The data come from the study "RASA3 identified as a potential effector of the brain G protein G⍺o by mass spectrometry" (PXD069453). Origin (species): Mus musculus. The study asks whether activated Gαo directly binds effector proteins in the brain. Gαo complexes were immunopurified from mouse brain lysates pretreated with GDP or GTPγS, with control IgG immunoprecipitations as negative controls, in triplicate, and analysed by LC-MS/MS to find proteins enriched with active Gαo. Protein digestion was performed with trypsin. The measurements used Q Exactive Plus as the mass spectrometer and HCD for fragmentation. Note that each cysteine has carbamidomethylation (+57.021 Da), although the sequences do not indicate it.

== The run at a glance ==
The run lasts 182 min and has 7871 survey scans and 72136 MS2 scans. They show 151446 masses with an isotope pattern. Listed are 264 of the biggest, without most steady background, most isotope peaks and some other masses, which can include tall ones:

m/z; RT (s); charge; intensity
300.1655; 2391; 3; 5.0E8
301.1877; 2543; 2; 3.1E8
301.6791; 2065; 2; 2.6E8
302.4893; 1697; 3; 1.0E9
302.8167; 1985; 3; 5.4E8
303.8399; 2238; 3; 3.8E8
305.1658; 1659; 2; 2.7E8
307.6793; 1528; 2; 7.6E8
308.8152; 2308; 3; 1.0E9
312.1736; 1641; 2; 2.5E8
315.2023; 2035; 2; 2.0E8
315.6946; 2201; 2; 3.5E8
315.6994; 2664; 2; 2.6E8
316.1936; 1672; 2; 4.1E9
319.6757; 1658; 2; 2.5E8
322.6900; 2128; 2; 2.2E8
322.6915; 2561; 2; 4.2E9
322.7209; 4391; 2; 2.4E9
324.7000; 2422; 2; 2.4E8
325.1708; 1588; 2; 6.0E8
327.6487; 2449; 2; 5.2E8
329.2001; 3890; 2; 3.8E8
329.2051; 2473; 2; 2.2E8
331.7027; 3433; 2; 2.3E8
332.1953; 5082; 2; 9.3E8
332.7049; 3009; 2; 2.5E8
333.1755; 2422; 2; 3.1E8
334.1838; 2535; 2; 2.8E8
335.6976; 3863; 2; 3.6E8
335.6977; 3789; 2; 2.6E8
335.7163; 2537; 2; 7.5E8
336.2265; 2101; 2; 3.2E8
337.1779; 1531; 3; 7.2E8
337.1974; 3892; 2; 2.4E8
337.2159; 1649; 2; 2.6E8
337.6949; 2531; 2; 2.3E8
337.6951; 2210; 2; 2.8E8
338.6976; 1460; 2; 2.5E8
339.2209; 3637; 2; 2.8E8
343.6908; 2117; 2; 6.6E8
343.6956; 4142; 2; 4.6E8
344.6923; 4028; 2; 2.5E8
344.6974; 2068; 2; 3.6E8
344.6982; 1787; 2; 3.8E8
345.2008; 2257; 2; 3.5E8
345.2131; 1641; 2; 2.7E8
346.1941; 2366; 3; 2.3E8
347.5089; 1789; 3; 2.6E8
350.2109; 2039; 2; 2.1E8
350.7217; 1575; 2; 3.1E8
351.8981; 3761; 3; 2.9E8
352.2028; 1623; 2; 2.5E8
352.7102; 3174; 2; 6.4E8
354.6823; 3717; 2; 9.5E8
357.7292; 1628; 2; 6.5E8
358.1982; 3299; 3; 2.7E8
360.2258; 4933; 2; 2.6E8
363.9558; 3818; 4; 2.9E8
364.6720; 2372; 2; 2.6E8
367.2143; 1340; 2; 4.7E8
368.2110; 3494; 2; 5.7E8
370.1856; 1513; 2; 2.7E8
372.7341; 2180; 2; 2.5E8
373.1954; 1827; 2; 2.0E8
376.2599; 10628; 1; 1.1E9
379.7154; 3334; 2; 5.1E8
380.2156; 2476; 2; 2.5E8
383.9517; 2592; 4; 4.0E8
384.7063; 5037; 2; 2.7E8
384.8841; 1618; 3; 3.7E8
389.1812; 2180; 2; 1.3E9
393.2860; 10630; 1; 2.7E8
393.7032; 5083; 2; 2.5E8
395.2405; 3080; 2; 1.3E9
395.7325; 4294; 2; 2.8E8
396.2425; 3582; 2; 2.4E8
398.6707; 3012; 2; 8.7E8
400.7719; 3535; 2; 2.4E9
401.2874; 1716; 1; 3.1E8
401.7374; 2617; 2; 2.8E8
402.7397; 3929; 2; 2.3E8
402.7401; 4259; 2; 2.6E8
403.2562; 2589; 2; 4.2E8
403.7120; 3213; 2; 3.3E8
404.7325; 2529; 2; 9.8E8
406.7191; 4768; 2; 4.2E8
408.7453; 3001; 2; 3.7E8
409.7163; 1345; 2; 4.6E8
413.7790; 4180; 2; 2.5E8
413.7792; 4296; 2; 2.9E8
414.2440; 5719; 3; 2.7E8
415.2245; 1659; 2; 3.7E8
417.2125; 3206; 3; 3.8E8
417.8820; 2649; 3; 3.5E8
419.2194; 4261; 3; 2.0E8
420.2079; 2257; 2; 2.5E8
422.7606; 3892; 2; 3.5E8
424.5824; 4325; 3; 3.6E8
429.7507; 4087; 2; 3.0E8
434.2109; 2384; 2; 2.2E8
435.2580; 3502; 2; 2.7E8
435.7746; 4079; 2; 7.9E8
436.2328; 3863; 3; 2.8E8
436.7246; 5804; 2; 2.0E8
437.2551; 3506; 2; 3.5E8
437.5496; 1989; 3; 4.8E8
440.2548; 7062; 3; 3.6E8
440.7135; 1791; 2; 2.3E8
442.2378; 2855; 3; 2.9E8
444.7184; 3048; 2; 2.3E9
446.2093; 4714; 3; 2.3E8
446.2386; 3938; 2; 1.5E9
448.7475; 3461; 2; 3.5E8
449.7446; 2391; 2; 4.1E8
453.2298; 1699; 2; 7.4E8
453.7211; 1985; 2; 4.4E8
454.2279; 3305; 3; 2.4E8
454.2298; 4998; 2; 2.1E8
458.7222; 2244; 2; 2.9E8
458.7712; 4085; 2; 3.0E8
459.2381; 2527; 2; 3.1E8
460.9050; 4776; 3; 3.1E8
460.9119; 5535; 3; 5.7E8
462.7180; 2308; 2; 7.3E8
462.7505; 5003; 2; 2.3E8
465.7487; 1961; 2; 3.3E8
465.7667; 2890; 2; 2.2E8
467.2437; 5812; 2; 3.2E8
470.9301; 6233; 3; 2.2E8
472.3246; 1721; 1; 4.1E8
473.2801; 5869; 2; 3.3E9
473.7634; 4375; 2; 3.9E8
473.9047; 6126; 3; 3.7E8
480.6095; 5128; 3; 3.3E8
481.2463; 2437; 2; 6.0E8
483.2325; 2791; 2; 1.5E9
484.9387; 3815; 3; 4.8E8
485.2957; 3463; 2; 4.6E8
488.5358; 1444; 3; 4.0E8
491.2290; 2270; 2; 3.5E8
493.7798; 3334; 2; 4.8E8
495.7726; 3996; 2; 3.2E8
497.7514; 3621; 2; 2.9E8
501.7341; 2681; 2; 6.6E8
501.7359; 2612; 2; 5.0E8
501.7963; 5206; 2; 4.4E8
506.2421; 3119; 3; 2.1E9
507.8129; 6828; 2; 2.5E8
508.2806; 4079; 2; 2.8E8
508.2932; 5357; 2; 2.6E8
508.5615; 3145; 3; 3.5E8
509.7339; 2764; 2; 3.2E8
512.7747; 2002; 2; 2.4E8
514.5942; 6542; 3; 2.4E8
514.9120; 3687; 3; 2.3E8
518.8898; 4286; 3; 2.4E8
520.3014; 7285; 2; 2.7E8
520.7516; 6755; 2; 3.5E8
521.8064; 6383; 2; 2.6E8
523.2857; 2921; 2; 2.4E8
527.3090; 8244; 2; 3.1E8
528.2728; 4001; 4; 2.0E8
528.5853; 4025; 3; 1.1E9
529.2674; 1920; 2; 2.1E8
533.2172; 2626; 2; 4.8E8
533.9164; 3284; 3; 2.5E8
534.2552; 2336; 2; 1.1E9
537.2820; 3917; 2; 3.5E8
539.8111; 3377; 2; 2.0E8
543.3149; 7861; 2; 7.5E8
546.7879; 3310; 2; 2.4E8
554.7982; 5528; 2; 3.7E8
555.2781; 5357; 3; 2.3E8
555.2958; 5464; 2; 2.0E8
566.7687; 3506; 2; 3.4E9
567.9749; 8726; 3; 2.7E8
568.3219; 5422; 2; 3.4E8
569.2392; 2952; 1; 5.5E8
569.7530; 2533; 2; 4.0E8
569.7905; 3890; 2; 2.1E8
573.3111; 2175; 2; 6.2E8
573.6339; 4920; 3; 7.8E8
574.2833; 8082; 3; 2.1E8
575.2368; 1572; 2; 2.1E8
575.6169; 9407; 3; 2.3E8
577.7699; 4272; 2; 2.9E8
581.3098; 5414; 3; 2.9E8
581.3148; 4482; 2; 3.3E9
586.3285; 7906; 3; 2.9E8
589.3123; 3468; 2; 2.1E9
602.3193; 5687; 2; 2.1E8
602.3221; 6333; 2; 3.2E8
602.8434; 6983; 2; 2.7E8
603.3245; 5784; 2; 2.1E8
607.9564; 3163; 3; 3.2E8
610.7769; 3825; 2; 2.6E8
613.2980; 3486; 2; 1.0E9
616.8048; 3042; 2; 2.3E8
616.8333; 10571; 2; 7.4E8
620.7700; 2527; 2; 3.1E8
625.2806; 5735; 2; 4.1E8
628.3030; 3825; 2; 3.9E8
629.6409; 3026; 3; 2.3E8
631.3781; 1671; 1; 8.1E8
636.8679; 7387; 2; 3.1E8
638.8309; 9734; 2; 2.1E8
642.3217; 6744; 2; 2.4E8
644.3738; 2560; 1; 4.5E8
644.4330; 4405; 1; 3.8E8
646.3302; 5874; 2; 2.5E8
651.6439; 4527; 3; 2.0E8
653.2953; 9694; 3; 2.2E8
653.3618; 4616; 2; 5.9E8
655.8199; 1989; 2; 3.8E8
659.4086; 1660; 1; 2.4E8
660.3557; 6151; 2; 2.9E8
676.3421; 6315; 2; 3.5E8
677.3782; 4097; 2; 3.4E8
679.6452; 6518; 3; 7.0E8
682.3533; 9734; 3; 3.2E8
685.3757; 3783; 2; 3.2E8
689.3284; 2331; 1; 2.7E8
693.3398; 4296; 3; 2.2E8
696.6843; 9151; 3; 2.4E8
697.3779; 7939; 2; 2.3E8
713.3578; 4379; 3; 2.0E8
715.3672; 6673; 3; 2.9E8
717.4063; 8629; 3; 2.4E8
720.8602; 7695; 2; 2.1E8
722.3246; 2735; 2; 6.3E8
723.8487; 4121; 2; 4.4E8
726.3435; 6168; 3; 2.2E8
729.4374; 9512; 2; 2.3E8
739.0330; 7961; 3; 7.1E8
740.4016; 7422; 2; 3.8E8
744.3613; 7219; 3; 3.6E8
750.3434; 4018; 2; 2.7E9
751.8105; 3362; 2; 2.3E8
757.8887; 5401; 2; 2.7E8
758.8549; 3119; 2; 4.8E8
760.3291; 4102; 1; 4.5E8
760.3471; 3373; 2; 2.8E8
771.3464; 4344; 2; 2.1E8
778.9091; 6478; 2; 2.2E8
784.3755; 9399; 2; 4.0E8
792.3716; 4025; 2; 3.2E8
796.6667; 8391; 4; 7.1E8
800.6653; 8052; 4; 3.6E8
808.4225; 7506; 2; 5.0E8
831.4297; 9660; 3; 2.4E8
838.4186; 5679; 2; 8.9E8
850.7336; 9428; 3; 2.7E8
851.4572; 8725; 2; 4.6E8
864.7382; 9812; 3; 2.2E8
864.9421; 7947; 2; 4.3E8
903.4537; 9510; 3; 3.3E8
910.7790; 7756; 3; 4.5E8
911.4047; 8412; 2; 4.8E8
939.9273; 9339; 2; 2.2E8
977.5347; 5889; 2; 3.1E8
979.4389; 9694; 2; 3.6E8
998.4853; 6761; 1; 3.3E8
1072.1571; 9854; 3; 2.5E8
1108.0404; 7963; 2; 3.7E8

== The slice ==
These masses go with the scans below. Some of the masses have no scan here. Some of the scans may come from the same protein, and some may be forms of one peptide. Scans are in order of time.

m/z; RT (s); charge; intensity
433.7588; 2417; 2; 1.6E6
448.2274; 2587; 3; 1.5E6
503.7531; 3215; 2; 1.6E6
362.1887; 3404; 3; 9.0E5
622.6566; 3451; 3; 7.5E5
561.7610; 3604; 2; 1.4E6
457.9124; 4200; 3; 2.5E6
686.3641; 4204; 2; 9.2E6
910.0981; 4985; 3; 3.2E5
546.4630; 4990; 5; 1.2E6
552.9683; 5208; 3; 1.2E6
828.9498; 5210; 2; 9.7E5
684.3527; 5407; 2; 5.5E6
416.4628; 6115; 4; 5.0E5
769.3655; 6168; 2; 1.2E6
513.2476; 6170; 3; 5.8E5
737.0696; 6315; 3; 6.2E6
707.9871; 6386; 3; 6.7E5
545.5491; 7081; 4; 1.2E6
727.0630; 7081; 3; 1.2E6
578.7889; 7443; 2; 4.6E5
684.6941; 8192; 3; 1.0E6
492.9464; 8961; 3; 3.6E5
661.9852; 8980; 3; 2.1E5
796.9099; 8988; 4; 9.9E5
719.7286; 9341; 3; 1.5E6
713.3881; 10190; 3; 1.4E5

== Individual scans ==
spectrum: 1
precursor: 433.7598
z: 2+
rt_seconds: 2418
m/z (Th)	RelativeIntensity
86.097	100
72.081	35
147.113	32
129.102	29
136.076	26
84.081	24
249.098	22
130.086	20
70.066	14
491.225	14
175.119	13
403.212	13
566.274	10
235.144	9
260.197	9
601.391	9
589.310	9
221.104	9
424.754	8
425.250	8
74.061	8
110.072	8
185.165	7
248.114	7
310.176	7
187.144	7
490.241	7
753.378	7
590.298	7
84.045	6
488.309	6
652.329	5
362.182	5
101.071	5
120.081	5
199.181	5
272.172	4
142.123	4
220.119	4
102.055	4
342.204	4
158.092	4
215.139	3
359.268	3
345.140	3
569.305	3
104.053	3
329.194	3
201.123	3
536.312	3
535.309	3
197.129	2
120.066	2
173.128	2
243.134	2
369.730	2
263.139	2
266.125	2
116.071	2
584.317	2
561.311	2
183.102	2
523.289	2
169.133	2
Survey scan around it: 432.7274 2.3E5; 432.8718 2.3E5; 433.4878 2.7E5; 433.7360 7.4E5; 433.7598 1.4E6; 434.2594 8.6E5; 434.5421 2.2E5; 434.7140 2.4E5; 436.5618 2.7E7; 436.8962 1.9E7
Fragment assignments:
y1	147.113
y2	260.197
y3	359.268
y4	488.309
y5	601.391
y6++	369.730
b2	266.125
y1-H2O	129.102
y1-NH3	130.086
b2-H2O	248.114
b2-NH3	249.098
b3-NH3	362.182
b4-H2O	490.241
b4-NH3	491.225
b5-H2O	589.310
b5-NH3	590.298
a1	101.071
p-H2O++	424.754
IE-CO internal	215.139
IE internal	243.134
IEV internal	342.204
imm. V	72.081
imm. E-H2O	84.045
imm. K-NH3	84.081
imm. L/I	86.097
imm. E	102.055
imm. H	110.072
Ranked matches:
  QHIEVLK 0.99

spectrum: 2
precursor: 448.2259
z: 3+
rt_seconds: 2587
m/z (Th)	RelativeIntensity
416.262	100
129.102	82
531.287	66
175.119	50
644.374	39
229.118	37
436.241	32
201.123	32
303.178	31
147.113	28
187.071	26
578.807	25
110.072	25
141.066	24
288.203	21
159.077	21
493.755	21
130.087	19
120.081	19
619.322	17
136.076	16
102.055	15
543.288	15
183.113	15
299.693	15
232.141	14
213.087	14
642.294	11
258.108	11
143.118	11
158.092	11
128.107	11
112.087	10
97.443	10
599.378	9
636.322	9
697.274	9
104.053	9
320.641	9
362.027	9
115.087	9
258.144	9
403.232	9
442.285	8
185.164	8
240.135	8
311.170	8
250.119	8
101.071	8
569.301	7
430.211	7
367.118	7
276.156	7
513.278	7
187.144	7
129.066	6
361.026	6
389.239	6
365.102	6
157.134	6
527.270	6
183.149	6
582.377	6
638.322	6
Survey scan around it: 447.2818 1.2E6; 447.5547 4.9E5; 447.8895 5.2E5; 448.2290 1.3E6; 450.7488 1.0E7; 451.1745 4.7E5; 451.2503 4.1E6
Fragment assignments:
y1	175.119
y2	288.203
y5++	299.693
y8++	436.241
y9++	493.755
y10++	543.288
y11++	578.807
y12++	636.322
b2	187.071
b3	258.108
y1-NH3	158.092
a2	159.077
imm. R-NH3	112.087
Ranked matches:
  ADAVDTGDRPGLR 0.90

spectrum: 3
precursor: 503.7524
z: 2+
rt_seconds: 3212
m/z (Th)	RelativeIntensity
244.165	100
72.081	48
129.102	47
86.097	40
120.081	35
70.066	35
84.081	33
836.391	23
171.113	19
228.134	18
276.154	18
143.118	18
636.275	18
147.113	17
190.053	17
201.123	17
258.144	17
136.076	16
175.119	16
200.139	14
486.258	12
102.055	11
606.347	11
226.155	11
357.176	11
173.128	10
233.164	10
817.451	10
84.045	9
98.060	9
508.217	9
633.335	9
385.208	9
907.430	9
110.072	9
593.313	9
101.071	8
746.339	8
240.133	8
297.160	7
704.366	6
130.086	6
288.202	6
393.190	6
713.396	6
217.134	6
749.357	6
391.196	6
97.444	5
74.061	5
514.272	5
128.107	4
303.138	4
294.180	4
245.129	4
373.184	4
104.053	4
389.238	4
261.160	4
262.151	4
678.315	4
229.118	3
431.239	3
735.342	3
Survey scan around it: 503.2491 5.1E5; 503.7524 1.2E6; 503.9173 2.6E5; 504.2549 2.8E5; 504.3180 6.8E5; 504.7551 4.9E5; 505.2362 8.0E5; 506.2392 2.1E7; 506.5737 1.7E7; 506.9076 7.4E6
Fragment assignments:
y1	175.119
y2	262.151
y3	393.190
y4	508.217
y5	636.275
y6	749.357
y7	836.391
y8	907.430
b2	171.113
b3	258.144
b3-H2O	240.133
a2	143.118
LQD internal	357.176
imm. V	72.081
imm. Q-NH3	84.045
imm. L/I	86.097
imm. Q	101.071
imm. M	104.053
Ranked matches:
  VASLQDMSR 0.99

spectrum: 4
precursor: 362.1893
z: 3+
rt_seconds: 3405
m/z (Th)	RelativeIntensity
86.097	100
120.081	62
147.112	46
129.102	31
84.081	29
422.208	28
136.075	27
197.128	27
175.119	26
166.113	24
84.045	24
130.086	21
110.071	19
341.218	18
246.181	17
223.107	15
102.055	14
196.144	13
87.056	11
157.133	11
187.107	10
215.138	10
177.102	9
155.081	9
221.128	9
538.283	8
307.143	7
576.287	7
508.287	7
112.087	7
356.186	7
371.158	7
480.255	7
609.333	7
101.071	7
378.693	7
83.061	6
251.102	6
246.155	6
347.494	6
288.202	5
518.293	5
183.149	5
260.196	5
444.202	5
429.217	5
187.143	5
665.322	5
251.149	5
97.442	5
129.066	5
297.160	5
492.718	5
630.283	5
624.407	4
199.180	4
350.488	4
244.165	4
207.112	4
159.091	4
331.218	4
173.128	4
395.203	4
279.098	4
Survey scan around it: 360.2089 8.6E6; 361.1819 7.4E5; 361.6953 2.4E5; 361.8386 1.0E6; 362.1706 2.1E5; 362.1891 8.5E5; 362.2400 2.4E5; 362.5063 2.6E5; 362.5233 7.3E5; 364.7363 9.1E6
Fragment assignments:
y1	175.119
y2	331.218
y2++	166.113
y4++	297.160
y5++	378.693
y6++	422.208
y3-NH3	429.217
y4-NH3	576.287
a1	101.071
p-H2O+++	356.186
imm. Q-NH3	84.045
imm. L/I	86.097
imm. R-NH3	112.087
imm. F	120.081
imm. Y	136.075
Ranked matches:
  QLSYFDRR 0.98

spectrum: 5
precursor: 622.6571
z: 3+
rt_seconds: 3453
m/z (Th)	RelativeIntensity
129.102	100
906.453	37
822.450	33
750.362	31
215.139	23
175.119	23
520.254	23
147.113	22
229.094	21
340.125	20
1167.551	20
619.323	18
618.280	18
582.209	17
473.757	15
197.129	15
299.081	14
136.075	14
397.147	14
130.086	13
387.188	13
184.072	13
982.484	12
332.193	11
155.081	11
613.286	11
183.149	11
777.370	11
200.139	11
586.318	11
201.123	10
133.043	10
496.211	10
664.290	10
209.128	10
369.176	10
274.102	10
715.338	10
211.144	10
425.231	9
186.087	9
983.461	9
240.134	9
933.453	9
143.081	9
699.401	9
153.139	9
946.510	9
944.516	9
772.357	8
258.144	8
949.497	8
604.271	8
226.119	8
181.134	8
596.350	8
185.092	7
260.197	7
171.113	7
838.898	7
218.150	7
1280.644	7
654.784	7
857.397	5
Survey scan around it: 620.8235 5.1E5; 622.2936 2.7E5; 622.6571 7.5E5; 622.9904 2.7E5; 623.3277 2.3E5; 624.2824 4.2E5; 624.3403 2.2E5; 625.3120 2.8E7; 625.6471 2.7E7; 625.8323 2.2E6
Fragment assignments:
y1	147.113
y2	218.150
y5	596.350
y7	822.450
y8	982.484
y10	1167.551
y11	1280.644
b2	200.139
b6	586.318
b7	699.401
y1-H2O	129.102
y1-NH3	130.086
y2-NH3	201.123
b3-NH3	240.134
imm. C(cam)	133.043
Ranked matches:
  AKGDTLIGQCPEHLQAK 0.99

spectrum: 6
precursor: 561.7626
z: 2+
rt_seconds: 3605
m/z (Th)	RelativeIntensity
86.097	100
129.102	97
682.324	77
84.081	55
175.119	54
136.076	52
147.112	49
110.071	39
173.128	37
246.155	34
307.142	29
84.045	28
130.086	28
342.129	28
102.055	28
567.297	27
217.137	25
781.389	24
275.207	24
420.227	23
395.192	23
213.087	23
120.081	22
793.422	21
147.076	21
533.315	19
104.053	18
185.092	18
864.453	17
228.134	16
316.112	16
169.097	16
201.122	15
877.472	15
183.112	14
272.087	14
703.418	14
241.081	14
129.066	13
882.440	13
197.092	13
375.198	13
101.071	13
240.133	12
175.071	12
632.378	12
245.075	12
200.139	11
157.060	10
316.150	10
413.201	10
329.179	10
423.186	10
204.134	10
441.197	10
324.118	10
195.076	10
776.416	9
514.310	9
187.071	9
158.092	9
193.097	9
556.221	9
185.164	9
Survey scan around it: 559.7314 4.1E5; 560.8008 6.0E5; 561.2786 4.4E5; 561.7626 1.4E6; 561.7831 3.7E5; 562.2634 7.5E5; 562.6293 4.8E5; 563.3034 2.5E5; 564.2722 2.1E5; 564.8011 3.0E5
Fragment assignments: no ion series assigned
Ranked matches: unknown

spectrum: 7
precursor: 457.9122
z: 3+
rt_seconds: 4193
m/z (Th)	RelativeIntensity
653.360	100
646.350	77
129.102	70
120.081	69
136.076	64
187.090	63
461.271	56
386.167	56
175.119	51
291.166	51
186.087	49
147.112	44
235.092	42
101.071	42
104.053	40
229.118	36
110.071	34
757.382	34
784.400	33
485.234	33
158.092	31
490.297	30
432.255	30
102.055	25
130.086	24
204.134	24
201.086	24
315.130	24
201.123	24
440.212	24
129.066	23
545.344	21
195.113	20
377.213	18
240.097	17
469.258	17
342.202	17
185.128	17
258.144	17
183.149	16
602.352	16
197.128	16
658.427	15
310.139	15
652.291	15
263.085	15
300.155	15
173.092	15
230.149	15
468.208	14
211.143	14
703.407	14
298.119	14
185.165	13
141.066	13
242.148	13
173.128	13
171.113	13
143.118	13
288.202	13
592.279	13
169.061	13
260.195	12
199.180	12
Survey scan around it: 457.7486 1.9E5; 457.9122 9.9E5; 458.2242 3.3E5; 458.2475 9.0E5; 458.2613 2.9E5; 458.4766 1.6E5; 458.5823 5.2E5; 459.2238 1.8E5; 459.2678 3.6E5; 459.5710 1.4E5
Fragment assignments:
y1	147.112
y2	204.134
y3	291.166
y5	461.271
y7	646.350
b2	186.087
b3	315.130
b4	386.167
b5	485.234
y1-H2O	129.102
y1-NH3	130.086
y8-NH3	757.382
b2-NH3	169.061
b5-NH3	468.208
a2	158.092
GLS internal	258.144
EAV internal	300.155
imm. Q	101.071
imm. E	102.055
Ranked matches:
  NAEAVLQGQGLSGK 0.99

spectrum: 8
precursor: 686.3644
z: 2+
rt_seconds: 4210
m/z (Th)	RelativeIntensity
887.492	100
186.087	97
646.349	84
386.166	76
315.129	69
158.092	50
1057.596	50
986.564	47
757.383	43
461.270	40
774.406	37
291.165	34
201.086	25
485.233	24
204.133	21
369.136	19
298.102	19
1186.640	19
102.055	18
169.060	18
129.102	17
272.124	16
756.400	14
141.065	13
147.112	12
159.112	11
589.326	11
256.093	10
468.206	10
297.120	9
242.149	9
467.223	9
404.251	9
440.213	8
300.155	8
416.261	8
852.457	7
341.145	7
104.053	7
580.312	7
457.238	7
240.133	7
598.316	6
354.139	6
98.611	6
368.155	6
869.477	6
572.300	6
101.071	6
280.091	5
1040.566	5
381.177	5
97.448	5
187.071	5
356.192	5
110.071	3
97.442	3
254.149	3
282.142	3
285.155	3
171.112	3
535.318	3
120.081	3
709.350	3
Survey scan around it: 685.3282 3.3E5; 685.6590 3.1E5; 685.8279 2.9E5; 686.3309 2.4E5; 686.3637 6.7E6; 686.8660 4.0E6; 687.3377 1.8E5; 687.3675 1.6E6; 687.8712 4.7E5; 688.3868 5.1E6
The same neutral mass as scan 7, in a different charge state and at about the same time. Shared peaks include scan 7's b3, b4, b5, y1, y2, y3, y5 and y7.
Fragment assignments:
y1	147.112
y2	204.133
y3	291.165
y4	404.251
y5	461.270
y6	589.326
y7	646.349
y8	774.406
y9	887.492
y10	986.564
y11	1057.596
y12	1186.640
b2	186.087
b3	315.129
b4	386.166
b5	485.233
b6	598.316
y1-H2O	129.102
y6-NH3	572.300
y8-H2O	756.400
y8-NH3	757.383
y9-H2O	869.477
y11-NH3	1040.566
b2-NH3	169.060
b3-H2O	297.120
b3-NH3	298.102
b4-H2O	368.155
b4-NH3	369.136
b5-H2O	467.223
b5-NH3	468.206
b6-H2O	580.312
b7-NH3	709.350
a2	158.092
a5	457.238
AV internal	171.112
AE internal	201.086
LQ internal	242.149
AEA internal	272.124
EAV-H2O internal	282.142
EAV internal	300.155
GQGL internal	356.192
imm. Q	101.071
imm. E	102.055
Ranked matches:
  NAEAVLQGQGLSGK 0.99

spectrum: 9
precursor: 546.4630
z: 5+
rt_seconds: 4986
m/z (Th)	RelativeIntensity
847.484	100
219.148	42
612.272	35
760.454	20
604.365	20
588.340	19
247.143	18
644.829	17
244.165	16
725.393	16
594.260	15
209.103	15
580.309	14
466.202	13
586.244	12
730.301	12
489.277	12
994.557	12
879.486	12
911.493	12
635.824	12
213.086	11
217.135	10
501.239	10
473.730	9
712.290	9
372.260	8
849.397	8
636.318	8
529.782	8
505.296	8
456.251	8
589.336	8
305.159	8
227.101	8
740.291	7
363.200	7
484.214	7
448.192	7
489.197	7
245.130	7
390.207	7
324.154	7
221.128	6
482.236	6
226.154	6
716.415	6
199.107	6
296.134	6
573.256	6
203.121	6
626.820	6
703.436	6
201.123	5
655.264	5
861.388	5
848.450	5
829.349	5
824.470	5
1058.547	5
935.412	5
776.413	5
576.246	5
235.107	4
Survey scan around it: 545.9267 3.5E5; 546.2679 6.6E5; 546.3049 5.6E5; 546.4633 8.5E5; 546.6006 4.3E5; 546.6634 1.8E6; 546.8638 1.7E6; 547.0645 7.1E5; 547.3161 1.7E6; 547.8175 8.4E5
Fragment assignments:
y2	244.165
y3	372.260
y6	725.393
y6++	363.200
y8	911.493
y8++	456.251
y9++	529.782
y10++	580.309
y11++	644.829
b2	209.103
b3	296.134
b5	484.214
b6	612.272
b9	935.412
b24+++	861.388
y2-H2O	226.154
y11-H2O++	635.824
y11-NH3++	636.318
b5-H2O	466.202
b6-H2O	594.260
PPE internal	324.154
HTDK internal	482.236
PEFD internal	489.197
Ranked matches:
  AHSSTQPPEFDSGVETFSVHTDKPK 0.99
Probable co-eluting peptide: VFSGVVSTGLK (2+), giving b2 247.143, y5 505.296, b6 589.336, y6 604.365, y7 703.436, y8 760.454, y9 847.484, y10 994.557

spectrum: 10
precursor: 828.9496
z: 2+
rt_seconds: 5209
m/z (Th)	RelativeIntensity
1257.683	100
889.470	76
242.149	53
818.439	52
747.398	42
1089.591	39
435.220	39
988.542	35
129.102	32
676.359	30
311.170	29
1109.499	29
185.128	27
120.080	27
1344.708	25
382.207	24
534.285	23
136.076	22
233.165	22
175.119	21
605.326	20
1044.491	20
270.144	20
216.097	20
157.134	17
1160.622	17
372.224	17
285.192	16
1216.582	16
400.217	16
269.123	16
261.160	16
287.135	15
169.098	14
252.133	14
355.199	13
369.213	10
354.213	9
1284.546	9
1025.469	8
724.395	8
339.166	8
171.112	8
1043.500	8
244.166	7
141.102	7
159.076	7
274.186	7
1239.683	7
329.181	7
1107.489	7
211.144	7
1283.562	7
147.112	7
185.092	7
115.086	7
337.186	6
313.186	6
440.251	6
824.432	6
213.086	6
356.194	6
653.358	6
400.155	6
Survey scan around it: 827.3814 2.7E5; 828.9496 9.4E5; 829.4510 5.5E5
Fragment assignments:
y1	147.112
y5	435.220
y6	534.285
y7	605.326
y8	676.359
y9	747.398
y10	818.439
y11	889.470
y12	988.542
y13	1089.591
y14	1160.622
y15	1257.683
y16	1344.708
b2	185.128
b3	242.149
b4	313.186
b5	400.217
y1-H2O	129.102
y15-H2O	1239.683
b5-H2O	382.207
a2	157.134
a4	285.192
a5	372.224
PA-CO internal	141.102
AS internal	159.076
PA internal	169.098
VA internal	171.112
SP internal	185.092
GAS internal	216.097
PAT-H2O internal	252.133
PAT internal	270.144
AGAS internal	287.135
PATV internal	369.213
PATVA internal	440.251
Ranked matches:
  LAGASPATVAAAAAVGSGSK 0.99

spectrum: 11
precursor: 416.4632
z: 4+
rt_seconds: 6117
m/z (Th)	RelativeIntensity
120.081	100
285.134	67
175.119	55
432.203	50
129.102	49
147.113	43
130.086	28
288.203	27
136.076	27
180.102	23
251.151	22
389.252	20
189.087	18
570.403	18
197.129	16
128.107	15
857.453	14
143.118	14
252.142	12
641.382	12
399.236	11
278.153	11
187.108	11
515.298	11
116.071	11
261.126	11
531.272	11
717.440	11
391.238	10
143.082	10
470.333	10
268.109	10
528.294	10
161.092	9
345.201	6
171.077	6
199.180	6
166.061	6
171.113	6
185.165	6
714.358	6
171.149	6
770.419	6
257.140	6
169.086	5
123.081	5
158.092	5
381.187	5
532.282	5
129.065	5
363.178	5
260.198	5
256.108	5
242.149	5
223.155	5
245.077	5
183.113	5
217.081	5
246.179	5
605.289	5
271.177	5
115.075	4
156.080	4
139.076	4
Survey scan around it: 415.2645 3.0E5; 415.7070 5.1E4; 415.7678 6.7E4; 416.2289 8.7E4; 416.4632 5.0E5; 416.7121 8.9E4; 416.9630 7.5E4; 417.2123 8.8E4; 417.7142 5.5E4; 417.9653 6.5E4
Fragment assignments:
y1	147.113
y2	278.153
y3	391.238
y4	528.294
y5	641.382
y6	770.419
y7	857.453
b2	285.134
b3	432.203
b4	531.272
y1-H2O	129.102
y1-NH3	130.086
y2-NH3	261.126
a2	257.140
ST-CO internal	161.092
ST-H2O internal	171.077
VS internal	187.108
ST internal	189.087
SE internal	217.081
LH-CO internal	223.155
LH internal	251.151
imm. F	120.081
Ranked matches:
  FHFVSSTSELHLMK 0.99

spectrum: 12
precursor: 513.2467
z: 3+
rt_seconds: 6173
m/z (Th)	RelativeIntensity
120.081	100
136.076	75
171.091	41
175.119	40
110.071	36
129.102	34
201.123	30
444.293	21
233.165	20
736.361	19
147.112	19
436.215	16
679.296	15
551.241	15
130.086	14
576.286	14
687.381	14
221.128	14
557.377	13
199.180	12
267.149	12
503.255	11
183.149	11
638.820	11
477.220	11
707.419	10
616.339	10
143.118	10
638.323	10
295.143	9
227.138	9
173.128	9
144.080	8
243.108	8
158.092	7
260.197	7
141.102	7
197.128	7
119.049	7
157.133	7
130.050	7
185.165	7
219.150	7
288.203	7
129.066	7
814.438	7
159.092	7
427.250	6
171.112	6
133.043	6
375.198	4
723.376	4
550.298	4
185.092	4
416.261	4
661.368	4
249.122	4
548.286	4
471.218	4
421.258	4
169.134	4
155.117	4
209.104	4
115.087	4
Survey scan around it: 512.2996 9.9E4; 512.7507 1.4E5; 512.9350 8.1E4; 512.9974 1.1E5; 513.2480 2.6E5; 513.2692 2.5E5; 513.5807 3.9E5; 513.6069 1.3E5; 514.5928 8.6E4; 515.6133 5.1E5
Fragment assignments:
y1	175.119
y4	436.215
y5	551.241
y6	679.296
b4	471.218
y1-NH3	158.092
a2	201.123
imm. F	120.081
Ranked matches:
  DLNQLFQQDSSSR 0.90

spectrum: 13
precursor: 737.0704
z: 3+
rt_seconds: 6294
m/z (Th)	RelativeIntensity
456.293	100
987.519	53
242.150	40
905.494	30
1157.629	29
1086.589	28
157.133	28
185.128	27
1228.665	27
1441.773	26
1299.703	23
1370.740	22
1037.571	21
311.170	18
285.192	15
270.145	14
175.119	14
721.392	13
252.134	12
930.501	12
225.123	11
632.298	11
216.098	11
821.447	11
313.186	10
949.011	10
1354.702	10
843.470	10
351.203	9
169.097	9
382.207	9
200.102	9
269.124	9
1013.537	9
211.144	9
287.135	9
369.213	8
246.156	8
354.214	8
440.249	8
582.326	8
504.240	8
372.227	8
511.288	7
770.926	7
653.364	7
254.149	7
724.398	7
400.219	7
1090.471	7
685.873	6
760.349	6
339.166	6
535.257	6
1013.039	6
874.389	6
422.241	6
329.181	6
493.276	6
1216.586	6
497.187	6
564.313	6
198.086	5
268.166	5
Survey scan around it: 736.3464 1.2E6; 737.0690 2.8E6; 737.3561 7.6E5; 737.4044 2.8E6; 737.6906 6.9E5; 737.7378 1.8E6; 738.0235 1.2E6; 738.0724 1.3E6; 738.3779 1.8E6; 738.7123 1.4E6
Compared with scan 10, the neutral mass is about 552.30 Da heavier. Recurring here: that scan's b2, b3, b4 and b5. Shifted by that mass: scan 10's y5 to 987.519 (y10 here), y6 to 1086.589 (y11 here), y7 to 1157.629 (y12 here), y8 to 1228.665 (y13 here), y9 to 1299.703 (y14 here).
Fragment assignments:
y1	175.119
y2	246.156
y4	456.293
y8	843.470
y8++	422.241
y9	930.501
y10	987.519
y11	1086.589
y12	1157.629
y13	1228.665
y14	1299.703
y15	1370.740
y15++	685.873
y16	1441.773
y16++	721.392
y17++	770.926
y18++	821.447
y20++	905.494
y21++	949.011
y23++	1013.039
b2	185.128
b3	242.150
b4	313.186
b5	400.219
b5-H2O	382.207
a2	157.133
a4	285.192
a5	372.227
PA internal	169.097
GAS-H2O internal	198.086
AGA internal	200.102
PL internal	211.144
GAS internal	216.098
PAT-H2O internal	252.134
PAT internal	270.145
AGAS internal	287.135
PATV internal	369.213
PATVA internal	440.249
PATVAA internal	511.288
y23++ iso1	1013.537
Ranked matches:
  LAGASPATVAAAAAVGSGSKDPLAR 0.99

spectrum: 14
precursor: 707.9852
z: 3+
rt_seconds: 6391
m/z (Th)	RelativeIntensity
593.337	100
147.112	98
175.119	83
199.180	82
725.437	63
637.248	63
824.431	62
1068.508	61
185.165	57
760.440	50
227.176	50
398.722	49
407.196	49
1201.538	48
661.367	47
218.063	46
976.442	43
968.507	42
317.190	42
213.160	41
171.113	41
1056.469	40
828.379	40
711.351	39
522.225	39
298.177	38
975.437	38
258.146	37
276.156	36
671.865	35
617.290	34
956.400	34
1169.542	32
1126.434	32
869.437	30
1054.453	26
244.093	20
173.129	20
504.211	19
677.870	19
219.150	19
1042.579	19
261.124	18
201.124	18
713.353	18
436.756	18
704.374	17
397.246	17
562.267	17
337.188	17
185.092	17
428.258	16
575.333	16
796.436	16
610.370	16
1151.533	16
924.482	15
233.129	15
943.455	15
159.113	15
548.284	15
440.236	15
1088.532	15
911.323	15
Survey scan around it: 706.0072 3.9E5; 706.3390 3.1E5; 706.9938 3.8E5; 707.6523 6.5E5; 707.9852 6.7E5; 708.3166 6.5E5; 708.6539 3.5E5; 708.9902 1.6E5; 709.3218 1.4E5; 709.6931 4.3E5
Fragment assignments:
y1	175.119
y3	440.236
y8	975.437
y9	1088.532
y8 iso1	976.442
Ranked matches:
  Q(+0.98)ALQDCVSELGSFEDQHR via the M+2 peak 0.20
  QALQ(+0.98)DCVSELGSFEDQHR via the M+2 peak 0.15

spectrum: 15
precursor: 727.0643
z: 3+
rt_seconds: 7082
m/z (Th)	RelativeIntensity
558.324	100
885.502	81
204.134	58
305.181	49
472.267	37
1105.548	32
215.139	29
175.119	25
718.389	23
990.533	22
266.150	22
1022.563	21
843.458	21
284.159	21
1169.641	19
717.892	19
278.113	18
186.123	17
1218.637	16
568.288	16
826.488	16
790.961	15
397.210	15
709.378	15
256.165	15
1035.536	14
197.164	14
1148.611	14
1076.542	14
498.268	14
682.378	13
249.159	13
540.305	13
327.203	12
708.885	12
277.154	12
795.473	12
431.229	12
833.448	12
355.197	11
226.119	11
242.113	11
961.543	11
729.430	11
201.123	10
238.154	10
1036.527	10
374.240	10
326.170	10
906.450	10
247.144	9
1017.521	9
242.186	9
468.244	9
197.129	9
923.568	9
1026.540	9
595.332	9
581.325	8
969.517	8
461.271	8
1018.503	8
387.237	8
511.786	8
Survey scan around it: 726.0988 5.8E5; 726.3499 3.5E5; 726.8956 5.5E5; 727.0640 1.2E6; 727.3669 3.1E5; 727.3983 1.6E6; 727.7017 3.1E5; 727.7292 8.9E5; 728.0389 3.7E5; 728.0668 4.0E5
Fragment assignments:
y2	204.134
y4	374.240
y5	461.271
y6	558.324
y9	843.458
y10	990.533
y11	1105.548
y12	1218.637
b2	242.186
b7	833.448
b8	961.543
b10++	595.332
y2-H2O	186.123
y7-H2O++	327.203
y19-NH3++	1017.521
b3-H2O	387.237
b8-H2O++	472.267
PSG internal	242.113
GLPS internal	355.197
Ranked matches:
  KLYLNSNKLDFDGLPSGIGK 0.99

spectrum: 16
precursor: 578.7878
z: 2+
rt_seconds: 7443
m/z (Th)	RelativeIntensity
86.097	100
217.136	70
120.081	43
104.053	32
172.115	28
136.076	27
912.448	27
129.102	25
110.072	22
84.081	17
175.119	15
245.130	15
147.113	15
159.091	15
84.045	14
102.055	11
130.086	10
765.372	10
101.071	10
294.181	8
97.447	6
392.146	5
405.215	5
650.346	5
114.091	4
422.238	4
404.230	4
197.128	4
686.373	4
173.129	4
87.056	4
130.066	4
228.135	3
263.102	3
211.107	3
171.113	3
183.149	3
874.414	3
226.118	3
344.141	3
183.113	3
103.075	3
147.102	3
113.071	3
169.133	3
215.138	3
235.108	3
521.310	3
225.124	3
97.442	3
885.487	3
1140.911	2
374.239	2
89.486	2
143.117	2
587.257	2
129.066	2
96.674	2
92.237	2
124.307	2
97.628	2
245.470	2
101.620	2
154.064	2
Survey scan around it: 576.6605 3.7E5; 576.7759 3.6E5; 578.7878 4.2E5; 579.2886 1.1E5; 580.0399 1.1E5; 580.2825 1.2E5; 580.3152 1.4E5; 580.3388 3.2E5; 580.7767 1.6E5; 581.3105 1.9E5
Fragment assignments:
y1	147.113
y2	294.181
y3	422.238
y4	521.310
y5	650.346
y6	765.372
y7	912.448
b2	245.130
y1-H2O	129.102
y1-NH3	130.086
y3-H2O	404.230
y3-NH3	405.215
a2	217.136
VQ internal	228.135
FD-CO internal	235.108
FD internal	263.102
DEV internal	344.141
FDE internal	392.146
imm. E-H2O	84.045
imm. K-NH3	84.081
imm. L/I	86.097
imm. Q	101.071
imm. E	102.055
imm. M	104.053
imm. F	120.081
Ranked matches:
  MLFDEVQFK 0.99

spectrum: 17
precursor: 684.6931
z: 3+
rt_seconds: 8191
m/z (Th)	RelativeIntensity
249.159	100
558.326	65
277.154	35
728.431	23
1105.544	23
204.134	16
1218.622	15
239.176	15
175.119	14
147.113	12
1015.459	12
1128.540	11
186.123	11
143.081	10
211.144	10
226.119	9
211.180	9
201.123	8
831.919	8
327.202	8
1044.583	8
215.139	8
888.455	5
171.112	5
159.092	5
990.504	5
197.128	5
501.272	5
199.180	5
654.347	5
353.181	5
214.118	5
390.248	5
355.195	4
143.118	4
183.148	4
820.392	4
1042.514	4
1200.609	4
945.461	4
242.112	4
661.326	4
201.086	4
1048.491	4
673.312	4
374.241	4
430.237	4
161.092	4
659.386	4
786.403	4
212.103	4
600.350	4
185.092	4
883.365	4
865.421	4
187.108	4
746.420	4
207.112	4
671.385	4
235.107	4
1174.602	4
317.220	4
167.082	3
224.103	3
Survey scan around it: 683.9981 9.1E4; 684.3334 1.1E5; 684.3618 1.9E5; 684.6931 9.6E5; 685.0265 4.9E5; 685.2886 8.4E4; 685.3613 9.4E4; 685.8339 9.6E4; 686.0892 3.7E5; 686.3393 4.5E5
Against scan 15, this peptide measures about 127.11 Da lighter. Recurring here: scan 15's y2, y4, y6, y11 and y12.
Fragment assignments:
y1	147.113
y2	204.134
y3	317.220
y4	374.241
y6	558.326
y8	728.431
y11	1105.544
y12	1218.622
y16++	831.919
y17++	888.455
b2	277.154
y2-H2O	186.123
y2-NH3	187.108
y7-H2O++	327.202
y12-H2O	1200.609
a2	249.159
GL-CO internal	143.118
PS-H2O internal	167.082
GL internal	171.112
LP-CO internal	183.148
PS internal	185.092
LP internal	211.144
PSG-H2O internal	224.103
PSG internal	242.112
GLPS internal	355.195
Ranked matches:
  LYLN(+0.98)SNKLDFDGLPSGIGK 0.50
  LYLNSN(+0.98)KLDFDGLPSGIGK 0.45

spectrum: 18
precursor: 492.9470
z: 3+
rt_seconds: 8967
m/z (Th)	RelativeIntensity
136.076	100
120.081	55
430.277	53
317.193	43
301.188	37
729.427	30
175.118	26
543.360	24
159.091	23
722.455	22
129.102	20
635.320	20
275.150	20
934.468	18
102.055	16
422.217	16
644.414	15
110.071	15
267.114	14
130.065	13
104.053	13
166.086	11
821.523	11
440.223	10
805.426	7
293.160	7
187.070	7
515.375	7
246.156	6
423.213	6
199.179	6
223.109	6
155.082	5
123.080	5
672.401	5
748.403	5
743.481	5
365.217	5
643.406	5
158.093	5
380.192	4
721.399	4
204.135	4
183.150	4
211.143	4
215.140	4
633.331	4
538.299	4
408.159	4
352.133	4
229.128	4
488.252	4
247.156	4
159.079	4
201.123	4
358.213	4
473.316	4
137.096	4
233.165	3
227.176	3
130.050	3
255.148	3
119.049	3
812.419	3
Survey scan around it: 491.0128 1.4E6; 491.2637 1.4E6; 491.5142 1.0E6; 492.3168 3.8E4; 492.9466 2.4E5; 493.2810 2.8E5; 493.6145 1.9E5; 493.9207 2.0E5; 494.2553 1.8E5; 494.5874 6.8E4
Fragment assignments:
y1	175.118
y2	246.156
y3	317.193
y4	430.277
y5	543.360
y6	672.401
y7	729.427
y7++	365.217
b4	488.252
b5	635.320
b6	748.403
b7	805.426
b8	934.468
y1-NH3	158.093
y2-NH3	229.128
b2-NH3	211.143
GE internal	187.070
LL-CO internal	199.179
LL internal	227.176
EMF internal	408.159
imm. E	102.055
imm. M	104.053
imm. F	120.081
Ranked matches:
  KVEMFLGELLAAR 0.99

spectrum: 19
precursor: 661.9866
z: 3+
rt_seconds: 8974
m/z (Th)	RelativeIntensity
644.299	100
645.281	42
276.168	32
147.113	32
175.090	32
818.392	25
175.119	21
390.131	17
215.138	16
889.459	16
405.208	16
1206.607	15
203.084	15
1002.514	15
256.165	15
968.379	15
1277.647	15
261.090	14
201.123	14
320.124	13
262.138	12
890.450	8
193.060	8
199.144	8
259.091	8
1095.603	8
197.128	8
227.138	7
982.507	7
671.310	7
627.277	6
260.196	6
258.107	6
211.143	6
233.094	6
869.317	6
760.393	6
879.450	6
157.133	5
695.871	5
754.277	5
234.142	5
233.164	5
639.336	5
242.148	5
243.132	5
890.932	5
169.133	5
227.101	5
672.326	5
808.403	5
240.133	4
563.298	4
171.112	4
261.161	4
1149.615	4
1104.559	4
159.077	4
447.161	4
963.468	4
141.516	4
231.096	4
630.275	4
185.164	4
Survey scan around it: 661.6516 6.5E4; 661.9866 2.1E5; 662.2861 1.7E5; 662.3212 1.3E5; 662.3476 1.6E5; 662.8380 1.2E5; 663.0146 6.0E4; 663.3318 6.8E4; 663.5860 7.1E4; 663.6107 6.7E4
Fragment assignments:
y1	147.113
y2	260.196
y8	1002.514
y10	1206.607
y11	1277.647
y11++	639.336
y12++	695.871
y13++	760.393
y15++	890.450
b2	203.084
a2	175.090
IAG internal	242.148
MEE internal	390.131
Ranked matches:
  AMMEEIAGFEDRLDNLK via the M+2 peak 0.99

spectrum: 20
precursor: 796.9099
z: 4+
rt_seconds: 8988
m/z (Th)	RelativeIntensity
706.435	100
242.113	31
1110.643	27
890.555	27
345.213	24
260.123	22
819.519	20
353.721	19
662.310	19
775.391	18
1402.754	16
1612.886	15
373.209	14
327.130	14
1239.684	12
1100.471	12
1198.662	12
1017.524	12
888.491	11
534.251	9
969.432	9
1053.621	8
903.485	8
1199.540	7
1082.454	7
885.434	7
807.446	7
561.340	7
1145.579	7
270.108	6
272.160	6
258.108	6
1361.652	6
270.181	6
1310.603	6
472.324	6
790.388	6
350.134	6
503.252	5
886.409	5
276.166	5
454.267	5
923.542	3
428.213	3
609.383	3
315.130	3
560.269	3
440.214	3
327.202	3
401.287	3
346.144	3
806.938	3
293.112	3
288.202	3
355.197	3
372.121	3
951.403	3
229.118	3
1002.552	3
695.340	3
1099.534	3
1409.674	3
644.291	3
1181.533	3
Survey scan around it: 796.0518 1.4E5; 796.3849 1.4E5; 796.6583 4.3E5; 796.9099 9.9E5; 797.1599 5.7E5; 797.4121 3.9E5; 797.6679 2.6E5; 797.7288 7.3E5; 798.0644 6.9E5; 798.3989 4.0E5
Fragment assignments: no ion series assigned
Ranked matches: no confident match

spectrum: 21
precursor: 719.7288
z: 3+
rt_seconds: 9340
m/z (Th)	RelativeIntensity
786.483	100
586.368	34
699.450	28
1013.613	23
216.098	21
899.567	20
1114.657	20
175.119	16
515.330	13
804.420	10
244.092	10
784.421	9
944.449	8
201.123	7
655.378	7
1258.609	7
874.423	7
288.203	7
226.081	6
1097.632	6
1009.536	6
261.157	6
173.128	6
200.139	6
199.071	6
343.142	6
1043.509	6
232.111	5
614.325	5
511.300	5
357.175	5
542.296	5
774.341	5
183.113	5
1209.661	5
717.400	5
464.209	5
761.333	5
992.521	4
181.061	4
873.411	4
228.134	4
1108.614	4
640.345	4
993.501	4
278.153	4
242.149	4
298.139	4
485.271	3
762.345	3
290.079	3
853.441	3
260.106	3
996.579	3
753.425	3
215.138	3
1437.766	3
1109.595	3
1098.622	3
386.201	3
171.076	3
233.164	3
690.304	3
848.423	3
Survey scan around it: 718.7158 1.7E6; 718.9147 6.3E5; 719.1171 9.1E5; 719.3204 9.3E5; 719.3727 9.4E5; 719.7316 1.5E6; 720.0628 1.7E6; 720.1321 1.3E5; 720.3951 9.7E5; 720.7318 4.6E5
Fragment assignments:
y1	175.119
y2	288.203
y4	515.330
y5	586.368
y6	699.450
y7	786.483
y8	899.567
y9	1013.613
y10	1114.657
b5	542.296
b6	655.378
b7	784.421
b8	944.449
b9	1043.509
b11	1258.609
y9-NH3	996.579
y10-NH3	1097.632
VT-CO internal	173.128
VT-H2O internal	183.113
NI-CO internal	200.139
VT internal	201.123
TN internal	216.098
NE-H2O internal	226.081
NI internal	228.134
CV-CO internal	232.111
NE internal	244.092
CV internal	260.106
EC internal	290.079
NEL internal	357.175
SLAN internal	386.201
IKNE internal	485.271
Ranked matches:
  GIKNELECVTNISLANIIR 0.99

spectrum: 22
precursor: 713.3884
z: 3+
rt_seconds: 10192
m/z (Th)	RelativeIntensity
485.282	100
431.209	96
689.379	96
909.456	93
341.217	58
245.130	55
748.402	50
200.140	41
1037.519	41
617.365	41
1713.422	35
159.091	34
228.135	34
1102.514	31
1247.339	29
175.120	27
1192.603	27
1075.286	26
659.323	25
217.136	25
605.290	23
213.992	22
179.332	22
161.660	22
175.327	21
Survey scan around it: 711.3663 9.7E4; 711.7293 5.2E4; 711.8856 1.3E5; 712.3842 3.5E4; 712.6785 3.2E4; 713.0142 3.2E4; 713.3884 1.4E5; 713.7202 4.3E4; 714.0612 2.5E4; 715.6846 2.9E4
Fragment assignments:
y1	175.120
y4	485.282
y6	689.379
y8	909.456
y9	1037.519
b2	228.135
b3	341.217
a2	200.140
FP-CO internal	217.136
FP internal	245.130
Ranked matches:
  NLIVIFADTLQGYGFPVNR via the M+1 peak 0.90

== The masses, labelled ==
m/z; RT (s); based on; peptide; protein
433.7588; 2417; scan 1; QHIEVLK; Erc1 (or a close relative)
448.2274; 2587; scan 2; ADAVDTGDRPGLR; Pde4a
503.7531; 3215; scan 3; VASLQDMSR; Syne1
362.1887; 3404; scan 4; QLSYFDRR; Tjp1
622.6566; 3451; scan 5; AKGDTLIGQCPEHLQAK; Syne1
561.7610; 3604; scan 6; unknown; -
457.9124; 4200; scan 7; NAEAVLQGQGLSGK; Flii
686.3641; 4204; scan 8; NAEAVLQGQGLSGK; Flii
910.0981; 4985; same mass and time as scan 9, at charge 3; AHSSTQPPEFDSGVETFSVHTDKPK; Tjp1
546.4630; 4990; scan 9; AHSSTQPPEFDSGVETFSVHTDKPK; Tjp1
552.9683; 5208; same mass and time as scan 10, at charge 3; LAGASPATVAAAAAVGSGSK; Flii
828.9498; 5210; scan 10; LAGASPATVAAAAAVGSGSK; Flii
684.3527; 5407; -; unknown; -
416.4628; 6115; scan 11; FHFVSSTSELHLMK; Syne1
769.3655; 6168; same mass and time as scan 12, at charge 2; DLNQLFQQDSSSR; Erc1
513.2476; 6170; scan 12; DLNQLFQQDSSSR; Erc1
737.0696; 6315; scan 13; LAGASPATVAAAAAVGSGSKDPLAR; Flii
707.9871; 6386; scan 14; Q(+0.98)ALQDCVSELGSFEDQHR via the M+2 peak (only a guess); Syne1, if the peptide is right
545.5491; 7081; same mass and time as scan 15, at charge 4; KLYLNSNKLDFDGLPSGIGK; Flii
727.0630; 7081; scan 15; KLYLNSNKLDFDGLPSGIGK; Flii
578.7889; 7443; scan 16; MLFDEVQFK; Syne1
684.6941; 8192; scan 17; LYLN(+0.98)SNKLDFDGLPSGIGK (site uncertain); Flii
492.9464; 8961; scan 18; KVEMFLGELLAAR; Syne1
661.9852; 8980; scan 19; AMMEEIAGFEDRLDNLK via the M+2 peak; Syne1
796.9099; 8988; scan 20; unknown; -
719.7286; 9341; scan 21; GIKNELECVTNISLANIIR; Wasf1
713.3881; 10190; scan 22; NLIVIFADTLQGYGFPVNR via the M+1 peak; Exoc6

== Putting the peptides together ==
- Scans 1 and 12: 2 peptides of ELKS/Rab6-interacting/CAST family member 1 (Erc1, Q99MI1). These scans cover residues 241-253 and 501-507 of its 1120 residues. 1 of the peptides could also come from a close relative.
- Scans 3, 5, 11, 16, 18 and 19: 6 peptides of Nesprin-1 (Syne1, Q6ZWR6). These scans cover residues 489-502, 2557-2569, 3966-3999, 7605-7613 and 8611-8619 of its 8799 residues. Scan 14 may belong here too.
- Scans 4 and 9: 2 peptides of Tight junction protein 1 (Tjp1, P39447). These scans cover residues 1357-1364 and 1574-1598 of its 1745 residues.
- Scans 7, 8, 10, 13, 15 and 17: 5 peptides of Protein flightless-1 homolog (Flii, Q9JJ28). These scans cover residues 296-315, 402-426 and 849-862 of its 1271 residues.